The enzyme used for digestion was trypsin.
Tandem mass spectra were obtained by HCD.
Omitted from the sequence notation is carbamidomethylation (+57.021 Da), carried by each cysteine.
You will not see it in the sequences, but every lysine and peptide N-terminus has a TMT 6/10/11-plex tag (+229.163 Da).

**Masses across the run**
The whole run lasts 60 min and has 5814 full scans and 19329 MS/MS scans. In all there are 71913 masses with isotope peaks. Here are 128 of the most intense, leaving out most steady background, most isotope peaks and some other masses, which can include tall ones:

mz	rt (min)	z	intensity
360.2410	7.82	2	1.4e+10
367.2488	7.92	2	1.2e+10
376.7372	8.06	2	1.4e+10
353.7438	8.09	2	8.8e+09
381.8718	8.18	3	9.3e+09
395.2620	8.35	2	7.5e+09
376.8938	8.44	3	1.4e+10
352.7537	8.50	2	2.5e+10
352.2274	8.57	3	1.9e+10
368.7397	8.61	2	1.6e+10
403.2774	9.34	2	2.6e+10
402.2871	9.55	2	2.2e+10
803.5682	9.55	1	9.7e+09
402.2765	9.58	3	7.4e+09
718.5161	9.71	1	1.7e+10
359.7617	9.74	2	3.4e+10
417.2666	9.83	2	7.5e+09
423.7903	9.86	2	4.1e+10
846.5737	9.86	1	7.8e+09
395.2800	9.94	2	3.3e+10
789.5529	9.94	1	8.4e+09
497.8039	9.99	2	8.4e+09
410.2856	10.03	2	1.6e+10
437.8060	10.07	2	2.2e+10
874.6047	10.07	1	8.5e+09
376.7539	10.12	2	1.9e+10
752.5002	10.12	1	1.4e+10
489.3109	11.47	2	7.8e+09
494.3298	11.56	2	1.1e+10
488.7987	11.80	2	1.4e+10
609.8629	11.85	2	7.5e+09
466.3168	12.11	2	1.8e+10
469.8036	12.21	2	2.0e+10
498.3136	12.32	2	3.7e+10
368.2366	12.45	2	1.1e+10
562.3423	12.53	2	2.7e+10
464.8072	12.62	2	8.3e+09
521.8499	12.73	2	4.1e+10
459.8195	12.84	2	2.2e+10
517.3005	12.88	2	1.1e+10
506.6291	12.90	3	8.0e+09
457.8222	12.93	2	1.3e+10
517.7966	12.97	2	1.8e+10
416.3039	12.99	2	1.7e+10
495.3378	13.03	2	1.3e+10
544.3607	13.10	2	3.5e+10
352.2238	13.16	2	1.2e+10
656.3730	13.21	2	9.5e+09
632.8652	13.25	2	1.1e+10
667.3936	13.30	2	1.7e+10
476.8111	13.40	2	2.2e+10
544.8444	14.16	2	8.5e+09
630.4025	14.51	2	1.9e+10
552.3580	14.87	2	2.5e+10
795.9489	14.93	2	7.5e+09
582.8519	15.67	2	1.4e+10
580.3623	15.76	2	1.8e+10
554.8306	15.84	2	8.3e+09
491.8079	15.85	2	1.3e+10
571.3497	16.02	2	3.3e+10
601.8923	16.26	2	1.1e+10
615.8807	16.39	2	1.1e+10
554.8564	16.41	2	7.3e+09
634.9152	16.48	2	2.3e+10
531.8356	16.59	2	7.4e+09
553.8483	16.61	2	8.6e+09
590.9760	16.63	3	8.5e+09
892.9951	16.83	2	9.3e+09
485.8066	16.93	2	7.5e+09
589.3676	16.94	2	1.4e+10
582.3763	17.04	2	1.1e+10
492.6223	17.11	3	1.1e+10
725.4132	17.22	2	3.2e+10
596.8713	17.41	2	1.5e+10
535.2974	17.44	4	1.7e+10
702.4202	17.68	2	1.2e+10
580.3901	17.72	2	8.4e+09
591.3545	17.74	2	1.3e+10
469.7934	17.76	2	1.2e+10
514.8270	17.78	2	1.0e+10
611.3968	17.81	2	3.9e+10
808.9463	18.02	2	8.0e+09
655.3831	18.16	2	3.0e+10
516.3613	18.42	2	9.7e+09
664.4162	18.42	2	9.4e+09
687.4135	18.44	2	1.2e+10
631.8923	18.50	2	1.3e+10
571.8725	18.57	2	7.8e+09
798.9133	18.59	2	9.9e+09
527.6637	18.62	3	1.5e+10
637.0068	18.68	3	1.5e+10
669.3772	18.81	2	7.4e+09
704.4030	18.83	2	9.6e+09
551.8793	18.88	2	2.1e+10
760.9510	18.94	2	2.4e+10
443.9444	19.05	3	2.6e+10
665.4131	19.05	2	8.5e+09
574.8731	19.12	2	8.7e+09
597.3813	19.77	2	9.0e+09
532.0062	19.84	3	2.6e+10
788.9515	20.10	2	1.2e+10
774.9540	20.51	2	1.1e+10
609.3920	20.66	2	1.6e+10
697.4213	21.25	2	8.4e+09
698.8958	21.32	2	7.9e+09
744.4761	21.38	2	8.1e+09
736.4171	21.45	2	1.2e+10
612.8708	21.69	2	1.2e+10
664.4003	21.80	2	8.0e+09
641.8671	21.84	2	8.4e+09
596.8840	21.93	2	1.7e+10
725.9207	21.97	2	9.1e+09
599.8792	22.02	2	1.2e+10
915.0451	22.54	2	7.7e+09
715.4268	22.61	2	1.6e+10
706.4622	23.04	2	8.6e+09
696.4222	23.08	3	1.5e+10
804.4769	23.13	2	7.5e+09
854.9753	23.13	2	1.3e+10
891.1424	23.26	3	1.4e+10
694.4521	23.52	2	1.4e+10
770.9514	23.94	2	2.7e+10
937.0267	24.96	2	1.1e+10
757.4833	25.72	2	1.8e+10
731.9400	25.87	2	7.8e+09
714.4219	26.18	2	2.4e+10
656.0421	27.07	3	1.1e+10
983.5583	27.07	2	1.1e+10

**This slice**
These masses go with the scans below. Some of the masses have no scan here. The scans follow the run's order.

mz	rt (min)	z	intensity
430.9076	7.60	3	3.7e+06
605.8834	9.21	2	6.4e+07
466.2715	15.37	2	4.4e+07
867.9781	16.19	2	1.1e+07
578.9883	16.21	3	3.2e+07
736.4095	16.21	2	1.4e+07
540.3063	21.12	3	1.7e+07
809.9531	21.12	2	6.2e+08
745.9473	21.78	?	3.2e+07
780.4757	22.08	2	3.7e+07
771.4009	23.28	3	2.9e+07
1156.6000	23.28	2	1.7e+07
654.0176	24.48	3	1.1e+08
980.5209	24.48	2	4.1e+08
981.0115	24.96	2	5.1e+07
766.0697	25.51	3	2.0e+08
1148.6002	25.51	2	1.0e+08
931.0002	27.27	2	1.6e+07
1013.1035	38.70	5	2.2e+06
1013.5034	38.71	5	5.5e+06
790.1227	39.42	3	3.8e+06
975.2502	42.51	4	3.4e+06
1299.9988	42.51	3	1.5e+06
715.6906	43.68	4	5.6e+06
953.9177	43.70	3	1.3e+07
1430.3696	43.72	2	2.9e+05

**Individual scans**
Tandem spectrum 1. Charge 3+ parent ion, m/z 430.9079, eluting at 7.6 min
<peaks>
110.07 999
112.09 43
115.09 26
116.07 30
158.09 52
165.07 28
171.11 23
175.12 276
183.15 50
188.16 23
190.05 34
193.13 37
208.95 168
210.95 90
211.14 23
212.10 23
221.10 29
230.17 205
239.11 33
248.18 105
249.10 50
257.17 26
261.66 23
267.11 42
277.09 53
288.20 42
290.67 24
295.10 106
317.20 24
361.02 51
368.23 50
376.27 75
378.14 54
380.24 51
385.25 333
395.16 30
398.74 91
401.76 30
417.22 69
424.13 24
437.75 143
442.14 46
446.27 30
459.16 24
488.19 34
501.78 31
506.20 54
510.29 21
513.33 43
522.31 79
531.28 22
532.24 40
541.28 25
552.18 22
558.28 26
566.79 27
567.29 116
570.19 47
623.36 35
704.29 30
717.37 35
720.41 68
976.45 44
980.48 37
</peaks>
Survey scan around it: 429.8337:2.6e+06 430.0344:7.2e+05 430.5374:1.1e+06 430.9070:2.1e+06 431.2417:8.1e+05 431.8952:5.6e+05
Match: KGDDQNR 0.90
Explained peaks:
- 175.12: y1 +R
- 417.22: y3 +QN
- 532.24: y4 +D
- 704.29: y6 +GD
- 380.24: b3 2+ +KGD
- 437.75: b4 2+ +D
- 501.78: b5 2+ +Q
- 158.09: y1-NH3
- 112.09: imm. R-NH3
- 230.17: intact tag

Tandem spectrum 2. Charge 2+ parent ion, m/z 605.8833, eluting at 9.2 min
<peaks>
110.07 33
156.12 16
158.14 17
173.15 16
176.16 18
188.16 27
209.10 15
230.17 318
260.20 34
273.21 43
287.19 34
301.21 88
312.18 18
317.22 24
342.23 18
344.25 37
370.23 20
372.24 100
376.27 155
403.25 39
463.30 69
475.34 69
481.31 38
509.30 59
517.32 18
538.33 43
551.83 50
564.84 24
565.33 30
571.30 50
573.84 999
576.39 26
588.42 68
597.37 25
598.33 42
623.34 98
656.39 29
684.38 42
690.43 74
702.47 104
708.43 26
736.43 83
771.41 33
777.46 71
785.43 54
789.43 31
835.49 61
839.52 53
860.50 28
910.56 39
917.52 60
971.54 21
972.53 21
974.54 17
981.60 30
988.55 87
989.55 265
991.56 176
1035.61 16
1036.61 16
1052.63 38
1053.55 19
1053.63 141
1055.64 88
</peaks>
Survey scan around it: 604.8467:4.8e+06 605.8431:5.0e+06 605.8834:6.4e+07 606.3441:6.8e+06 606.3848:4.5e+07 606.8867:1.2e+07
Match: AAHNLVK 0.99
Explained peaks:
- 376.27: y1 +K
- 475.34: y2 +V
- 588.42: y3 +L
- 702.47: y4 +N
- 839.52: y5 +H
- 910.56: y6 +A
- 301.21: b1 +A
- 372.24: b2 +A
- 509.30: b3 +H
- 623.34: b4 +N
- 312.18: b4 2+
- 736.43: b5 +L
- 835.49: b6 +V
- 273.21: a1
- 344.25: a2
- 481.31: a3
- 708.43: a5
- 597.37: prec-NH3 2+
- 110.07: imm. H
- 230.17: intact tag

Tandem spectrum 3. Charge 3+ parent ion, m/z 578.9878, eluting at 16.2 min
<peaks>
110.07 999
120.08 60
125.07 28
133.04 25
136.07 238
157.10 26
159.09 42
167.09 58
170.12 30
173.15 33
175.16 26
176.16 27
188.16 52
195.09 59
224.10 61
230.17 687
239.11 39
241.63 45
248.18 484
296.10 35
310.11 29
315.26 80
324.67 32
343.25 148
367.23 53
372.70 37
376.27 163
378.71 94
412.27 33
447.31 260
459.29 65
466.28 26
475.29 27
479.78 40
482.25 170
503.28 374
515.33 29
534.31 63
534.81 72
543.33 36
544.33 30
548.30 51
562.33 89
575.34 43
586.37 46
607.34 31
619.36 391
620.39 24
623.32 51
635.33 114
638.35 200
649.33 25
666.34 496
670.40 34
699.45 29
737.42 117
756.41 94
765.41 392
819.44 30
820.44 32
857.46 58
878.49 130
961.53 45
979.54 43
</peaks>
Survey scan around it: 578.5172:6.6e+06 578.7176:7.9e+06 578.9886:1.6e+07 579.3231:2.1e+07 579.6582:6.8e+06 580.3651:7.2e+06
Match: ICYVITHGDAK 0.99
Explained peaks:
- 376.27: y1 +K
- 447.31: y2 +A
- 562.33: y3 +D
- 619.36: y4 +G
- 756.41: y5 +H
- 378.71: y5 2+
- 857.46: y6 +T
- 343.25: b1 +I
- 503.28: b2 +C
- 666.34: b3 +Y
- 765.41: b4 +V
- 878.49: b5 +I
- 979.54: b6 +T
- 544.33: y3-H2O
- 961.53: b6-H2O
- 315.26: a1
- 475.29: a2
- 638.35: a3
- 737.42: a4
- 167.09: int(HG-CO)
- 195.09: int(HG)
- 239.11: int(TH)
- 310.11: int(HGD)
- 110.07: imm. H
- 133.04: imm. C(cam)
- 136.07: imm. Y
- 230.17: intact tag

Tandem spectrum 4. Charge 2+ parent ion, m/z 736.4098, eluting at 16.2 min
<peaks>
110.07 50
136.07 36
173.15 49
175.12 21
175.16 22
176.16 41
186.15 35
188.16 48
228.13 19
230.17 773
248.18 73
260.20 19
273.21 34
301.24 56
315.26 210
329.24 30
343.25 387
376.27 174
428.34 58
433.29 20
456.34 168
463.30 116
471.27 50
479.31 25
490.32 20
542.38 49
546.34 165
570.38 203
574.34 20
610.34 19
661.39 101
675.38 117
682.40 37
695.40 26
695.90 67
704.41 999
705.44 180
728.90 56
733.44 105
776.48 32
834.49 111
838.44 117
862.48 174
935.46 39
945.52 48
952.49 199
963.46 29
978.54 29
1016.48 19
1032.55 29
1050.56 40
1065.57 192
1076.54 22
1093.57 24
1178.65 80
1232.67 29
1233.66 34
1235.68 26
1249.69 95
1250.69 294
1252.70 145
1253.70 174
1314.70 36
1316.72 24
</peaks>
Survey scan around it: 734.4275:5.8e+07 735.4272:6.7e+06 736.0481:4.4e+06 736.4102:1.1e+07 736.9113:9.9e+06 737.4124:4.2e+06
Match: LINYEM(ox)SK 0.99
Explained peaks:
- 376.27: y1 +K
- 463.30: y2 +S
- 610.34: y3 +M(ox)
- 1016.48: y6 +NYE
- 343.25: b1 +L
- 456.34: b2 +I
- 570.38: b3 +N
- 733.44: b4 +Y
- 862.48: b5 +E
- 546.34: y3-CH4SO
- 675.38: y4-CH4SO
- 838.44: y5-CH4SO
- 952.49: y6-CH4SO
- 1065.57: y7-CH4SO
- 945.52: b6-CH4SO
- 1032.55: b7-CH4SO
- 315.26: a1
- 428.34: a2
- 542.38: a3
- 705.44: a4
- 834.49: a5
- 704.41: prec-CH4SO 2+
- 136.07: imm. Y
- 230.17: intact tag

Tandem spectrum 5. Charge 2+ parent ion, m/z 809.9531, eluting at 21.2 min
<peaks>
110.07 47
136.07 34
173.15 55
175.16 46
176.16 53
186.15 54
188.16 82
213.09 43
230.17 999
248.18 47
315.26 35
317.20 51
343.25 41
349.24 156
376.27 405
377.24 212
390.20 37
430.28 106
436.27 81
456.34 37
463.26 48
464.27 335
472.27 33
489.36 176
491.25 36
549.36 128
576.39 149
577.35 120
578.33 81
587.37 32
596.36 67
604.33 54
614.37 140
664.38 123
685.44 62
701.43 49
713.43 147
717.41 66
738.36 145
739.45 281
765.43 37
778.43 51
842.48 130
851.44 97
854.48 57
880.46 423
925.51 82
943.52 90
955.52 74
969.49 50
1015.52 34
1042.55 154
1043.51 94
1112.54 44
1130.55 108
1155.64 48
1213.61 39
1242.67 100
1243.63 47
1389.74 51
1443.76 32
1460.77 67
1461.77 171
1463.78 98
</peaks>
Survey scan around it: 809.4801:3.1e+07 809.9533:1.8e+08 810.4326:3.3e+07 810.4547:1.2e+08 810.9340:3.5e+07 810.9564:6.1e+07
Match: FSISTDYSLK 0.99
Explained peaks:
- 376.27: y1 +K
- 489.36: y2 +L
- 576.39: y3 +S
- 739.45: y4 +Y
- 854.48: y5 +D
- 955.52: y6 +T
- 1042.55: y7 +S
- 1155.64: y8 +I
- 578.33: y8 2+
- 1242.67: y9 +S
- 377.24: b1 +F
- 464.27: b2 +S
- 577.35: b3 +I
- 664.38: b4 +S
- 765.43: b5 +T
- 880.46: b6 +D
- 1043.51: b7 +Y
- 1130.55: b8 +S
- 1243.63: b9 +L
- 1112.54: b8-H2O
- 349.24: a1
- 436.27: a2
- 549.36: a3
- 1015.52: a7
- 136.07: imm. Y
- 230.17: intact tag

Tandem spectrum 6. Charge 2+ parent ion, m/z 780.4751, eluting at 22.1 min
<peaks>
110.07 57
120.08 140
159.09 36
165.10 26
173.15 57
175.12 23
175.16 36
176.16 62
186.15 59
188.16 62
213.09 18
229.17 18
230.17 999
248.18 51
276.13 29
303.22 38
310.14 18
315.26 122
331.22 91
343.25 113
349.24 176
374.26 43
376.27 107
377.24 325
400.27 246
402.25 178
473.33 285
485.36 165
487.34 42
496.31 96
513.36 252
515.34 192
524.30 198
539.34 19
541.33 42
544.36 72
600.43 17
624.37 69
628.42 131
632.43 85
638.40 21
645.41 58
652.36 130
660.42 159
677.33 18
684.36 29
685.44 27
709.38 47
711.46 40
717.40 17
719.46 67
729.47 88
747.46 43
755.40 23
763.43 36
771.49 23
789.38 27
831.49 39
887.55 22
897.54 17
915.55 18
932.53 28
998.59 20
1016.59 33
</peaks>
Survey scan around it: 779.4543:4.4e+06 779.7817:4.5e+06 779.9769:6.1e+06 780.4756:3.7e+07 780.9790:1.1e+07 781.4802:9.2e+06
Match: TALLTWTAPK 0.99
Explained peaks:
- 376.27: y1 +K
- 473.33: y2 +P
- 544.36: y3 +A
- 645.41: y4 +T
- 831.49: y5 +W
- 932.53: y6 +T
- 331.22: b1 +T
- 402.25: b2 +A
- 515.34: b3 +L
- 628.42: b4 +L
- 729.47: b5 +T
- 915.55: b6 +W
- 1016.59: b7 +T
- 711.46: b5-H2O
- 897.54: b6-H2O
- 998.59: b7-H2O
- 303.22: a1
- 374.26: a2
- 487.34: a3
- 600.43: a4
- 887.55: a6
- 159.09: imm. W
- 230.17: intact tag

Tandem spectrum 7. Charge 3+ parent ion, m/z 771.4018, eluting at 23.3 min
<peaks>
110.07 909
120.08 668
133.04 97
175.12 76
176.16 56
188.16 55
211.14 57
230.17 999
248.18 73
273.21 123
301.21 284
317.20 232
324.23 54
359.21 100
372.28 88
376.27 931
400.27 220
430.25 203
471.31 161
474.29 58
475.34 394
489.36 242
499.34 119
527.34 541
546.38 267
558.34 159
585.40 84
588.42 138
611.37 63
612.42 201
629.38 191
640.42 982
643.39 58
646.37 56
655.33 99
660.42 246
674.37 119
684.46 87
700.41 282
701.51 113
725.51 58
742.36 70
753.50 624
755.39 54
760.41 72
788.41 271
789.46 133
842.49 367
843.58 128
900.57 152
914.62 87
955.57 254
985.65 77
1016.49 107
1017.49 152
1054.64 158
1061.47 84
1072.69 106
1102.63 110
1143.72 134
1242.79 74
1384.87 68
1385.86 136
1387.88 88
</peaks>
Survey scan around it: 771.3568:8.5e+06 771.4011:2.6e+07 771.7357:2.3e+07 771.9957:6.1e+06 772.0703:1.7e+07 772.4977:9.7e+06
Match: SPLIIFSDCNM(ox)ENAVK 0.99
Explained peaks:
- 376.27: y1 +K
- 475.34: y2 +V
- 546.38: y3 +A
- 660.42: y4 +N
- 789.46: y5 +E
- 317.20: b1 +S
- 527.34: b3 +PL
- 640.42: b4 +I
- 753.50: b5 +I
- 900.57: b6 +F
- 1102.63: b8 +SD
- 643.39: y4-NH3
- 499.34: a3
- 612.42: a4
- 725.51: a5
- 211.14: int(PL)
- 324.23: int(PLI)
- 120.08: imm. F
- 133.04: imm. C(cam)
- 230.17: intact tag

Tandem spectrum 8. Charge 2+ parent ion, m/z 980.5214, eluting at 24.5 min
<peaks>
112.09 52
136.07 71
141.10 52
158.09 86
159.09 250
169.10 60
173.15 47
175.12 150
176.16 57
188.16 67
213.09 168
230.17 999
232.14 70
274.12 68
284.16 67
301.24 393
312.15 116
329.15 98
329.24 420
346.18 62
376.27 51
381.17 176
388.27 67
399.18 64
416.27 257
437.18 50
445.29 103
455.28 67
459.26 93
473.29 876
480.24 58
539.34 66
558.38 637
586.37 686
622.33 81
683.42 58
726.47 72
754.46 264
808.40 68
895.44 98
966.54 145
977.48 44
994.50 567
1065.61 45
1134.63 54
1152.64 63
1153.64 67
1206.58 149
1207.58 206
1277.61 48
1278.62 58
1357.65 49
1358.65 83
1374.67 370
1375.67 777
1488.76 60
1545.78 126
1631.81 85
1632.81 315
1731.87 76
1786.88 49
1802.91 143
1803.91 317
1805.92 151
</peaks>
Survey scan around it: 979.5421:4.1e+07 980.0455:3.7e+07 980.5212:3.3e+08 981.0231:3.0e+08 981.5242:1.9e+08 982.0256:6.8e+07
Match: VSGLPAPDVSWYLNGR 0.99
Explained peaks:
- 175.12: y1 +R
- 232.14: y2 +G
- 346.18: y3 +N
- 459.26: y4 +L
- 622.33: y5 +Y
- 808.40: y6 +W
- 895.44: y7 +S
- 994.50: y8 +V
- 1206.58: y10 +PD
- 1277.61: y11 +A
- 1374.67: y12 +P
- 1631.81: y15 +SGL
- 329.24: b1 +V
- 416.27: b2 +S
- 473.29: b3 +G
- 586.37: b4 +L
- 683.42: b5 +P
- 754.46: b6 +A
- 966.54: b8 +PD
- 1065.61: b9 +V
- 1152.64: b10 +S
- 158.09: y1-NH3
- 329.15: y3-NH3
- 977.48: y8-NH3
- 1357.65: y12-NH3
- 455.28: b3-H2O
- 1134.63: b10-H2O
- 301.24: a1
- 388.27: a2
- 445.29: a3
- 558.38: a4
- 726.47: a6
- 141.10: int(PA-CO)
- 169.10: int(PA)
- 213.09: int(PD)
- 274.12: int(SW)
- 312.15: int(PDV)
- 381.17: int(PAPD)
- 399.18: int(PDVS)
- 437.18: int(SWY)
- 480.24: int(PAPDV)
- 112.09: imm. R-NH3
- 136.07: imm. Y
- 159.09: imm. W
- 230.17: intact tag
- 1153.64: b10 isotope
- 1207.58: y10 isotope
- 1278.62: y11 isotope

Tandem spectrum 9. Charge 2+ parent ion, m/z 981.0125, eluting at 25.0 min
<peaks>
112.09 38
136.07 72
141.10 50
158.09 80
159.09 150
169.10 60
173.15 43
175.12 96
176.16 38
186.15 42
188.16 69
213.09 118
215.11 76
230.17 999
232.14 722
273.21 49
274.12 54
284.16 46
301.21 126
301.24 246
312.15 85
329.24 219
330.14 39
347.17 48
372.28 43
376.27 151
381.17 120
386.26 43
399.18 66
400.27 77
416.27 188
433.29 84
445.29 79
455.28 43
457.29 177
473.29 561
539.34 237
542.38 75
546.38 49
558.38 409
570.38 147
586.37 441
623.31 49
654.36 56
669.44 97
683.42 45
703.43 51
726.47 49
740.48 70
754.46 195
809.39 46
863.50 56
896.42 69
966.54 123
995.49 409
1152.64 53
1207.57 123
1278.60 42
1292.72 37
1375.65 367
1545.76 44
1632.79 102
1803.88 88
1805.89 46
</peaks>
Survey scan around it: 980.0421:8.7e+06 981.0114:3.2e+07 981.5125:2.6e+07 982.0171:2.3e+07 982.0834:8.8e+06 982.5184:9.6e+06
Relative to scan 8, this peptide measures about 0.98 Da heavier. The peaks in common include that scan's b3, b4, b5, b6, b8, b10, y1 and y2. Moved by the same mass: that scan's y3 to 347.17, y5 to 623.31, y6 to 809.39, y7 to 896.42, y8 to 995.49.
Match: VSGLPAPDVSWYLN(deam)GR 0.99
Explained peaks:
- 175.12: y1 +R
- 232.14: y2 +G
- 347.17: y3 +N(deam)
- 623.31: y5 +YL
- 809.39: y6 +W
- 896.42: y7 +S
- 995.49: y8 +V
- 1207.57: y10 +PD
- 1278.60: y11 +A
- 1375.65: y12 +P
- 1545.76: y14 +GL
- 1632.79: y15 +S
- 329.24: b1 +V
- 416.27: b2 +S
- 473.29: b3 +G
- 586.37: b4 +L
- 683.42: b5 +P
- 754.46: b6 +A
- 966.54: b8 +PD
- 1152.64: b10 +VS
- 158.09: y1-NH3
- 215.11: y2-NH3
- 330.14: y3-NH3
- 455.28: b3-H2O
- 301.24: a1
- 445.29: a3
- 558.38: a4
- 726.47: a6
- 141.10: int(PA-CO)
- 169.10: int(PA)
- 213.09: int(PD)
- 274.12: int(SW)
- 312.15: int(PDV)
- 381.17: int(PAPD)
- 399.18: int(PDVS)
- 112.09: imm. R-NH3
- 136.07: imm. Y
- 159.09: imm. W
- 230.17: intact tag

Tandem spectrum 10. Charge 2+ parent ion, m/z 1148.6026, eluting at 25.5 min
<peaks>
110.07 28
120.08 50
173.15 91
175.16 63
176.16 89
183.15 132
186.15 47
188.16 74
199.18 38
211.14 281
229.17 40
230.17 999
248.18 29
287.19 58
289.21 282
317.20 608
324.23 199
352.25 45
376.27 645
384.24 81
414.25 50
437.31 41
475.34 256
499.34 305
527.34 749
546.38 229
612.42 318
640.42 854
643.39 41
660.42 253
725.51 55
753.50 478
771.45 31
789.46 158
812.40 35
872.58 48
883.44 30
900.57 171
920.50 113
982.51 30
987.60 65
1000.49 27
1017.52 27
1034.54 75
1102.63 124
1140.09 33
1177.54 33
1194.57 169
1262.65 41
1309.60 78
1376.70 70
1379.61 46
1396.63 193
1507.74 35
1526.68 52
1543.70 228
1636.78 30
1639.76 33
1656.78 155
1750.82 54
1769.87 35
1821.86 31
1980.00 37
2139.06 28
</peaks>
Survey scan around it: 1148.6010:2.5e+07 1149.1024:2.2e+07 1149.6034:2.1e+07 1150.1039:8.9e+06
Against scan 7, the neutral mass is about 15.99 Da lighter. Recurring here: scan 7's b5, b6, b8, y1, y2, y3, y4 and y5.
Match: SPLIIFSDCNMENAVK 0.99
Explained peaks:
- 376.27: y1 +K
- 475.34: y2 +V
- 546.38: y3 +A
- 660.42: y4 +N
- 789.46: y5 +E
- 920.50: y6 +M
- 1034.54: y7 +N
- 1194.57: y8 +C
- 1309.60: y9 +D
- 1396.63: y10 +S
- 1543.70: y11 +F
- 1656.78: y12 +I
- 1769.87: y13 +I
- 1980.00: y15 +PL
- 317.20: b1 +S
- 414.25: b2 +P
- 527.34: b3 +L
- 640.42: b4 +I
- 753.50: b5 +I
- 900.57: b6 +F
- 987.60: b7 +S
- 1102.63: b8 +D
- 1262.65: b9 +C
- 1376.70: b10 +N
- 1507.74: b11 +M
- 1636.78: b12 +E
- 1750.82: b13 +N
- 1821.86: b14 +A
- 643.39: y4-NH3
- 771.45: y5-H2O
- 1017.52: y7-NH3
- 1177.54: y8-NH3
- 1379.61: y10-NH3
- 1526.68: y11-NH3
- 1639.76: y12-NH3
- 289.21: a1
- 499.34: a3
- 612.42: a4
- 725.51: a5
- 872.58: a6
- 1140.09: prec-NH3 2+
- 183.15: int(PL-CO)
- 211.14: int(PL)
- 324.23: int(PLI)
- 437.31: int(PLII)
- 120.08: imm. F
- 230.17: intact tag

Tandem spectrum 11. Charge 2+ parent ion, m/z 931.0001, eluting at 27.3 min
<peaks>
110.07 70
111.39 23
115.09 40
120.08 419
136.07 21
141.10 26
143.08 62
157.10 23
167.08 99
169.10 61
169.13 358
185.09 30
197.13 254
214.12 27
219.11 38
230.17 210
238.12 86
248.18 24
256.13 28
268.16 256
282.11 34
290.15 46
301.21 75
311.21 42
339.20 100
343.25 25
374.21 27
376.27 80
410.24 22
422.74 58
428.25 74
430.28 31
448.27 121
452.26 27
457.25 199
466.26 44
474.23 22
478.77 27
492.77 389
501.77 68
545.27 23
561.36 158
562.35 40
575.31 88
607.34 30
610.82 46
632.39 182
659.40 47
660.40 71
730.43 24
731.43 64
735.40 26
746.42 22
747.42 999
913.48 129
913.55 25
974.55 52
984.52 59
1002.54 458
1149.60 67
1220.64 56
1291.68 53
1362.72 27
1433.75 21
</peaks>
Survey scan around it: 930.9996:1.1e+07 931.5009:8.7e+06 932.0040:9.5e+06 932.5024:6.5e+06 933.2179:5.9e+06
Match: AFLADPSAFAAAAPVAAA 0.99
Explained peaks:
- 428.25: y5
- 301.21: b1 +A
- 448.27: b2 +F
- 561.36: b3 +L
- 632.39: b4 +A
- 747.42: b5 +D
- 1002.54: b8 +PSA
- 1149.60: b9 +F
- 1220.64: b10 +A
- 1291.68: b11 +A
- 1362.72: b12 +A
- 1433.75: b13 +A
- 143.08: y2-H2O
- 214.12: y3-H2O
- 984.52: b8-H2O
- 974.55: a8
- 141.10: int(AP-CO)
- 157.10: int(PS-CO)
- 167.08: int(PS-H2O)
- 169.10: int(AP)
- 169.13: int(PV-CO)
- 185.09: int(PS)
- 197.13: int(PV)
- 219.11: int(AF)
- 238.12: int(PSA-H2O)
- 256.13: int(PSA)
- 268.16: int(APV)
- 290.15: int(AFA)
- 339.20: int(AAPV)
- 474.23: int(PSAFA)
- 545.27: int(PSAFAA)
- 120.08: imm. F
- 230.17: intact tag

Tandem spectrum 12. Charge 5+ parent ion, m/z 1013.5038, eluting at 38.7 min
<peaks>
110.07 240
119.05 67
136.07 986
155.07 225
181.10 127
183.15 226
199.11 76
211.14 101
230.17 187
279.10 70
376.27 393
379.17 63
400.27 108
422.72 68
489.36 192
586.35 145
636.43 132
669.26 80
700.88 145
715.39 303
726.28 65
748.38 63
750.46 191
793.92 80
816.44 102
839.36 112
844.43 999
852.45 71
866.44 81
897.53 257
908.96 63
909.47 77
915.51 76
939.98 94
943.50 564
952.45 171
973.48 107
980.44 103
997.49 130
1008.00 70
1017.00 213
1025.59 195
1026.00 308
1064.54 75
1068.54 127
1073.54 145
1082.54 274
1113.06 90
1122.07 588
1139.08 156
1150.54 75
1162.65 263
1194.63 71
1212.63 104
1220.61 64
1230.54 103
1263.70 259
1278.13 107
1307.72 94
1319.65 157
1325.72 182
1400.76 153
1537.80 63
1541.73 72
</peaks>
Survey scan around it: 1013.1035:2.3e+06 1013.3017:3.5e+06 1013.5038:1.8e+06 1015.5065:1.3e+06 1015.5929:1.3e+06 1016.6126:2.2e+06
Match: GLWEEVAPTLPDGHFDGILYDTYPLSEETWHTHQFNFIK picked at isotope +2 0.99
Explained peaks:
- 376.27: y1 +K
- 489.36: y2 +I
- 636.43: y3 +F
- 750.46: y4 +N
- 897.53: y5 +F
- 1025.59: y6 +Q
- 1162.65: y7 +H
- 1263.70: y8 +T
- 1400.76: y9 +H
- 700.88: y9 2+
- 793.92: y10 2+ +W
- 908.96: y12 2+ +ET
- 973.48: y13 2+ +E
- 1017.00: y14 2+ +S
- 1073.54: y15 2+ +L
- 1122.07: y16 2+ +P
- 748.38: y16 3+
- 400.27: b2 +GL
- 586.35: b3 +W
- 715.39: b4 +E
- 844.43: b5 +E
- 943.50: b6 +V
- 1212.63: b9 +APT
- 1325.72: b10 +L
- 1537.80: b12 +PD
- 866.44: b14 2+ +GH
- 939.98: b15 2+ +F
- 997.49: b16 2+ +D
- 1026.00: b17 2+ +G
- 1082.54: b18 2+ +I
- 1139.08: b19 2+ +L
- 1220.61: b20 2+ +Y
- 1278.13: b21 2+ +D
- 1008.00: y14-H2O 2+
- 1064.54: y15-H2O 2+
- 1113.06: y16-H2O 2+
- 1194.63: b9-H2O
- 1307.72: b10-H2O
- 1319.65: b22-H2O 2+
- 816.44: a5
- 915.51: a6
- 181.10: int(PT-H2O)
- 183.15: int(LP-CO)
- 199.11: int(PT)
- 211.14: int(LP)
- 279.10: int(YD)
- 669.26: int(PDGHFD)
- 110.07: imm. H
- 136.07: imm. Y
- 230.17: intact tag
- 909.47: y12 2+ isotope

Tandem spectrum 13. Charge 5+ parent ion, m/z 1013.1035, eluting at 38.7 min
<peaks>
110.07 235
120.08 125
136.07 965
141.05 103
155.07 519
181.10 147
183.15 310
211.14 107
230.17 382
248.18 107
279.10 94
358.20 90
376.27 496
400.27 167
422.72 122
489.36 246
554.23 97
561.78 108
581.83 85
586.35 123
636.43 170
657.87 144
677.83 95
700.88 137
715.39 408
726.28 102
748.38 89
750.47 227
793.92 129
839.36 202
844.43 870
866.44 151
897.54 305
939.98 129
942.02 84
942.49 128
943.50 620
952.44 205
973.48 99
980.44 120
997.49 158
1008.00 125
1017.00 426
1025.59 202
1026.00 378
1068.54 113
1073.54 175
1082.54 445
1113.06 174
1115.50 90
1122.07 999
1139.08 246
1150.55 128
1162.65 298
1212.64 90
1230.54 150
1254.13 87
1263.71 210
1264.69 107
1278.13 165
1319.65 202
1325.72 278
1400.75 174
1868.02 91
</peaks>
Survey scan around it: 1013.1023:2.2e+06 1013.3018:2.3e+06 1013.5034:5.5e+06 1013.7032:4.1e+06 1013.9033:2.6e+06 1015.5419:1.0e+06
Match: GLWEEVAPTLPDGHFDGILYDTYPLSEETWHTHQFNFIK 0.99
Explained peaks:
- 376.27: y1 +K
- 489.36: y2 +I
- 636.43: y3 +F
- 750.47: y4 +N
- 897.54: y5 +F
- 1025.59: y6 +Q
- 1162.65: y7 +H
- 581.83: y7 2+
- 1400.75: y9 +HT
- 700.88: y9 2+
- 793.92: y10 2+ +W
- 973.48: y13 2+ +EET
- 1017.00: y14 2+ +S
- 1073.54: y15 2+ +L
- 1122.07: y16 2+ +P
- 748.38: y16 3+
- 1254.13: y18 2+ +TY
- 400.27: b2 +GL
- 586.35: b3 +W
- 715.39: b4 +E
- 844.43: b5 +E
- 943.50: b6 +V
- 1212.64: b9 +APT
- 1325.72: b10 +L
- 866.44: b14 2+
- 939.98: b15 2+ +F
- 997.49: b16 2+ +D
- 1026.00: b17 2+ +G
- 1082.54: b18 2+ +I
- 1139.08: b19 2+ +L
- 1278.13: b21 2+ +YD
- 1008.00: y14-H2O 2+
- 1113.06: y16-H2O 2+
- 1319.65: b22-H2O 2+
- 183.15: int(LP-CO)
- 211.14: int(LP)
- 279.10: int(YD)
- 554.23: int(ETWH)
- 110.07: imm. H
- 120.08: imm. F
- 136.07: imm. Y
- 230.17: intact tag

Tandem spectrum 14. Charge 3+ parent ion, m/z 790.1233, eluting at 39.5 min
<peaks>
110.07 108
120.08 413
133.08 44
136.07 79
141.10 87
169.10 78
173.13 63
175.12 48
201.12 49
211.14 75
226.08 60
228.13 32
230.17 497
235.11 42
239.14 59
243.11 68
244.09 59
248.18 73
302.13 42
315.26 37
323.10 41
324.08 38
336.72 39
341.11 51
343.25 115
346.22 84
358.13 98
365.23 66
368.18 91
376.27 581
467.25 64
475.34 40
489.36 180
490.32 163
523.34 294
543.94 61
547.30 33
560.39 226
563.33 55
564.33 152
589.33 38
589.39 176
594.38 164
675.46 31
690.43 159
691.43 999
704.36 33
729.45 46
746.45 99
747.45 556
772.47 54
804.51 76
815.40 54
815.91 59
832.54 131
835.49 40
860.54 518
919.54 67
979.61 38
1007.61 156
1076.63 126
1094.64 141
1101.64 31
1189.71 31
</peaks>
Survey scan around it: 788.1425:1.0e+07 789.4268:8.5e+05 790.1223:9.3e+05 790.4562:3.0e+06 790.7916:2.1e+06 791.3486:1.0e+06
Match: LFVTGLFSLNQDIPAFK 0.99
Explained peaks:
- 376.27: y1 +K
- 523.34: y2 +F
- 594.38: y3 +A
- 691.43: y4 +P
- 346.22: y4 2+
- 804.51: y5 +I
- 919.54: y6 +D
- 343.25: b1 +L
- 490.32: b2 +F
- 589.39: b3 +V
- 690.43: b4 +T
- 747.45: b5 +G
- 860.54: b6 +L
- 1007.61: b7 +F
- 1094.64: b8 +S
- 729.45: b5-H2O
- 1076.63: b8-H2O
- 1189.71: b9-H2O
- 315.26: a1
- 832.54: a6
- 979.61: a7
- 141.10: int(PA-CO)
- 169.10: int(PA)
- 173.13: int(VT-CO)
- 201.12: int(VT)
- 211.14: int(IP)
- 228.13: int(LN)
- 235.11: int(FS)
- 243.11: int(NQ)
- 244.09: int(QD)
- 358.13: int(NQD)
- 120.08: imm. F
- 230.17: intact tag

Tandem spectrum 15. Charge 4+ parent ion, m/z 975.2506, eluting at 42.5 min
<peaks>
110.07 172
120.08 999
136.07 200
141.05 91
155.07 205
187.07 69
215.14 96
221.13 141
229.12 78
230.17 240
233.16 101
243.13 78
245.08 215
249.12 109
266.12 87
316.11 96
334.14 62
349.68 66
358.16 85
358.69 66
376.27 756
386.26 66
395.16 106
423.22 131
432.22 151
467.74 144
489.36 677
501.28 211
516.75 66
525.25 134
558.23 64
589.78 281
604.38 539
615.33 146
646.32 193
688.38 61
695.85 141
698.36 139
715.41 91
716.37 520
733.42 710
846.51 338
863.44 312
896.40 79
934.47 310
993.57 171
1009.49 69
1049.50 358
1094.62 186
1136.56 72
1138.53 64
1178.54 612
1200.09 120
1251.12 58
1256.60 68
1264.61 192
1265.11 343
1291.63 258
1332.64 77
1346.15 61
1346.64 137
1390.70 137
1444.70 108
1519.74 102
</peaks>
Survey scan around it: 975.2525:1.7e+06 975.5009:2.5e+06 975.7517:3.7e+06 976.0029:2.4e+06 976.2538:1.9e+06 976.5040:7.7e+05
Match: GVDNTFADELVELSTALEHQEYITFLEDLK 0.99
Explained peaks:
- 376.27: y1 +K
- 489.36: y2 +L
- 604.38: y3 +D
- 733.42: y4 +E
- 846.51: y5 +L
- 993.57: y6 +F
- 1094.62: y7 +T
- 386.26: b2 +GV
- 501.28: b3 +D
- 615.33: b4 +N
- 716.37: b5 +T
- 863.44: b6 +F
- 934.47: b7 +A
- 1049.50: b8 +D
- 1178.54: b9 +E
- 1291.63: b10 +L
- 1390.70: b11 +V
- 1519.74: b12 +E
- 1200.09: b20 2+
- 1264.61: b21 2+ +E
- 1346.15: b22 2+ +Y
- 715.41: y4-H2O
- 698.36: b5-H2O
- 1444.70: b24-NH3 2+
- 688.38: a5
- 187.07: int(AD)
- 215.14: int(IT)
- 221.13: int(TF-CO)
- 229.12: int(VE)
- 243.13: int(EL)
- 245.08: int(DE)
- 249.12: int(TF)
- 266.12: int(HQ)
- 316.11: int(ADE)
- 334.14: int(FAD)
- 358.16: int(DEL)
- 395.16: int(EHQ)
- 558.23: int(HQEY)
- 110.07: imm. H
- 120.08: imm. F
- 136.07: imm. Y
- 230.17: intact tag
- 1265.11: b21 2+ isotope
- 1346.64: b22 2+ isotope

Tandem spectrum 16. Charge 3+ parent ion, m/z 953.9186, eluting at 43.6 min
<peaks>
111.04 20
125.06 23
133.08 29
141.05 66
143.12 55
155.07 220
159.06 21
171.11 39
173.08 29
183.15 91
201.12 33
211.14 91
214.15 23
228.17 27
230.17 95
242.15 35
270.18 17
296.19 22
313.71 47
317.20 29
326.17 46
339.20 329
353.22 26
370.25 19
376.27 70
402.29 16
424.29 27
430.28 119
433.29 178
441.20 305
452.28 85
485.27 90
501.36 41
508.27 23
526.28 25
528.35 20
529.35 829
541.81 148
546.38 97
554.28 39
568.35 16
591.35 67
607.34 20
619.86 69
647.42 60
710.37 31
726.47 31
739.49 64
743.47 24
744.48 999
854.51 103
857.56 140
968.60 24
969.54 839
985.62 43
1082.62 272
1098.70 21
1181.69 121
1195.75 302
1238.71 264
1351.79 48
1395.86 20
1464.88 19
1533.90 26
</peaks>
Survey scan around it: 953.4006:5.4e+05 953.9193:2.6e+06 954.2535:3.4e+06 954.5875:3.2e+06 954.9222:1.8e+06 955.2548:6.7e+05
Match: SLVPLDDLVGIISLPLQIPTLGK 0.99
Explained peaks:
- 376.27: y1 +K
- 433.29: y2 +G
- 546.38: y3 +L
- 647.42: y4 +T
- 744.48: y5 +P
- 857.56: y6 +I
- 985.62: y7 +Q
- 1098.70: y8 +L
- 1195.75: y9 +P
- 1395.86: y11 +SL
- 317.20: b1 +S
- 430.28: b2 +L
- 529.35: b3 +V
- 739.49: b5 +PL
- 854.51: b6 +D
- 969.54: b7 +D
- 1082.62: b8 +L
- 1181.69: b9 +V
- 1238.71: b10 +G
- 1351.79: b11 +I
- 1464.88: b12 +I
- 726.47: y5-H2O
- 1533.90: b13-H2O
- 402.29: a2
- 501.36: a3
- 143.12: int(GI-CO)
- 171.11: int(GI)
- 183.15: int(PL-CO)
- 201.12: int(IS)
- 211.14: int(PL)
- 214.15: int(LQ-CO)
- 242.15: int(LQ)
- 270.18: int(LVG)
- 326.17: int(PLD)
- 339.20: int(PLQ)
- 441.20: int(PLDD)
- 452.28: int(LPLQ)
- 554.28: int(PLDDL)
- 230.17: intact tag

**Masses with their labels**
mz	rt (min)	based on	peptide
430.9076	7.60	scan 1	KGDDQNR
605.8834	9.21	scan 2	AAHNLVK
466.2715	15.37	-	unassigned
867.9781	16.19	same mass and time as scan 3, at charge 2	ICYVITHGDAK
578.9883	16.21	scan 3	ICYVITHGDAK
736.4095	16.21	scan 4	LINYEM(ox)SK
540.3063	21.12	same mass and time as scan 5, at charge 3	FSISTDYSLK
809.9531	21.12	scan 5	FSISTDYSLK
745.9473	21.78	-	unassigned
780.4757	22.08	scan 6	TALLTWTAPK
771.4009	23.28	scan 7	SPLIIFSDCNM(ox)ENAVK
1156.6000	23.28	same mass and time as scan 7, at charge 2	SPLIIFSDCNM(ox)ENAVK
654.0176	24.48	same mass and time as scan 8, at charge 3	VSGLPAPDVSWYLNGR
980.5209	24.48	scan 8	VSGLPAPDVSWYLNGR
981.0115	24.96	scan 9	VSGLPAPDVSWYLN(deam)GR
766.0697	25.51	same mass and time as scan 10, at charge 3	SPLIIFSDCNMENAVK
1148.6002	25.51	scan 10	SPLIIFSDCNMENAVK
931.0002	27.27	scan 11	AFLADPSAFAAAAPVAAA
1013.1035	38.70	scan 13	GLWEEVAPTLPDGHFDGILYDTYPLSEETWHTHQFNFIK
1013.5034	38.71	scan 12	GLWEEVAPTLPDGHFDGILYDTYPLSEETWHTHQFNFIK picked at isotope +2
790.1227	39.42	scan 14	LFVTGLFSLNQDIPAFK
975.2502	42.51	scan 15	GVDNTFADELVELSTALEHQEYITFLEDLK
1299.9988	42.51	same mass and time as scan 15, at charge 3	GVDNTFADELVELSTALEHQEYITFLEDLK
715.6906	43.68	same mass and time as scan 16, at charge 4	SLVPLDDLVGIISLPLQIPTLGK
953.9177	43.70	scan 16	SLVPLDDLVGIISLPLQIPTLGK
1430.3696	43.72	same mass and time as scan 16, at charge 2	SLVPLDDLVGIISLPLQIPTLGK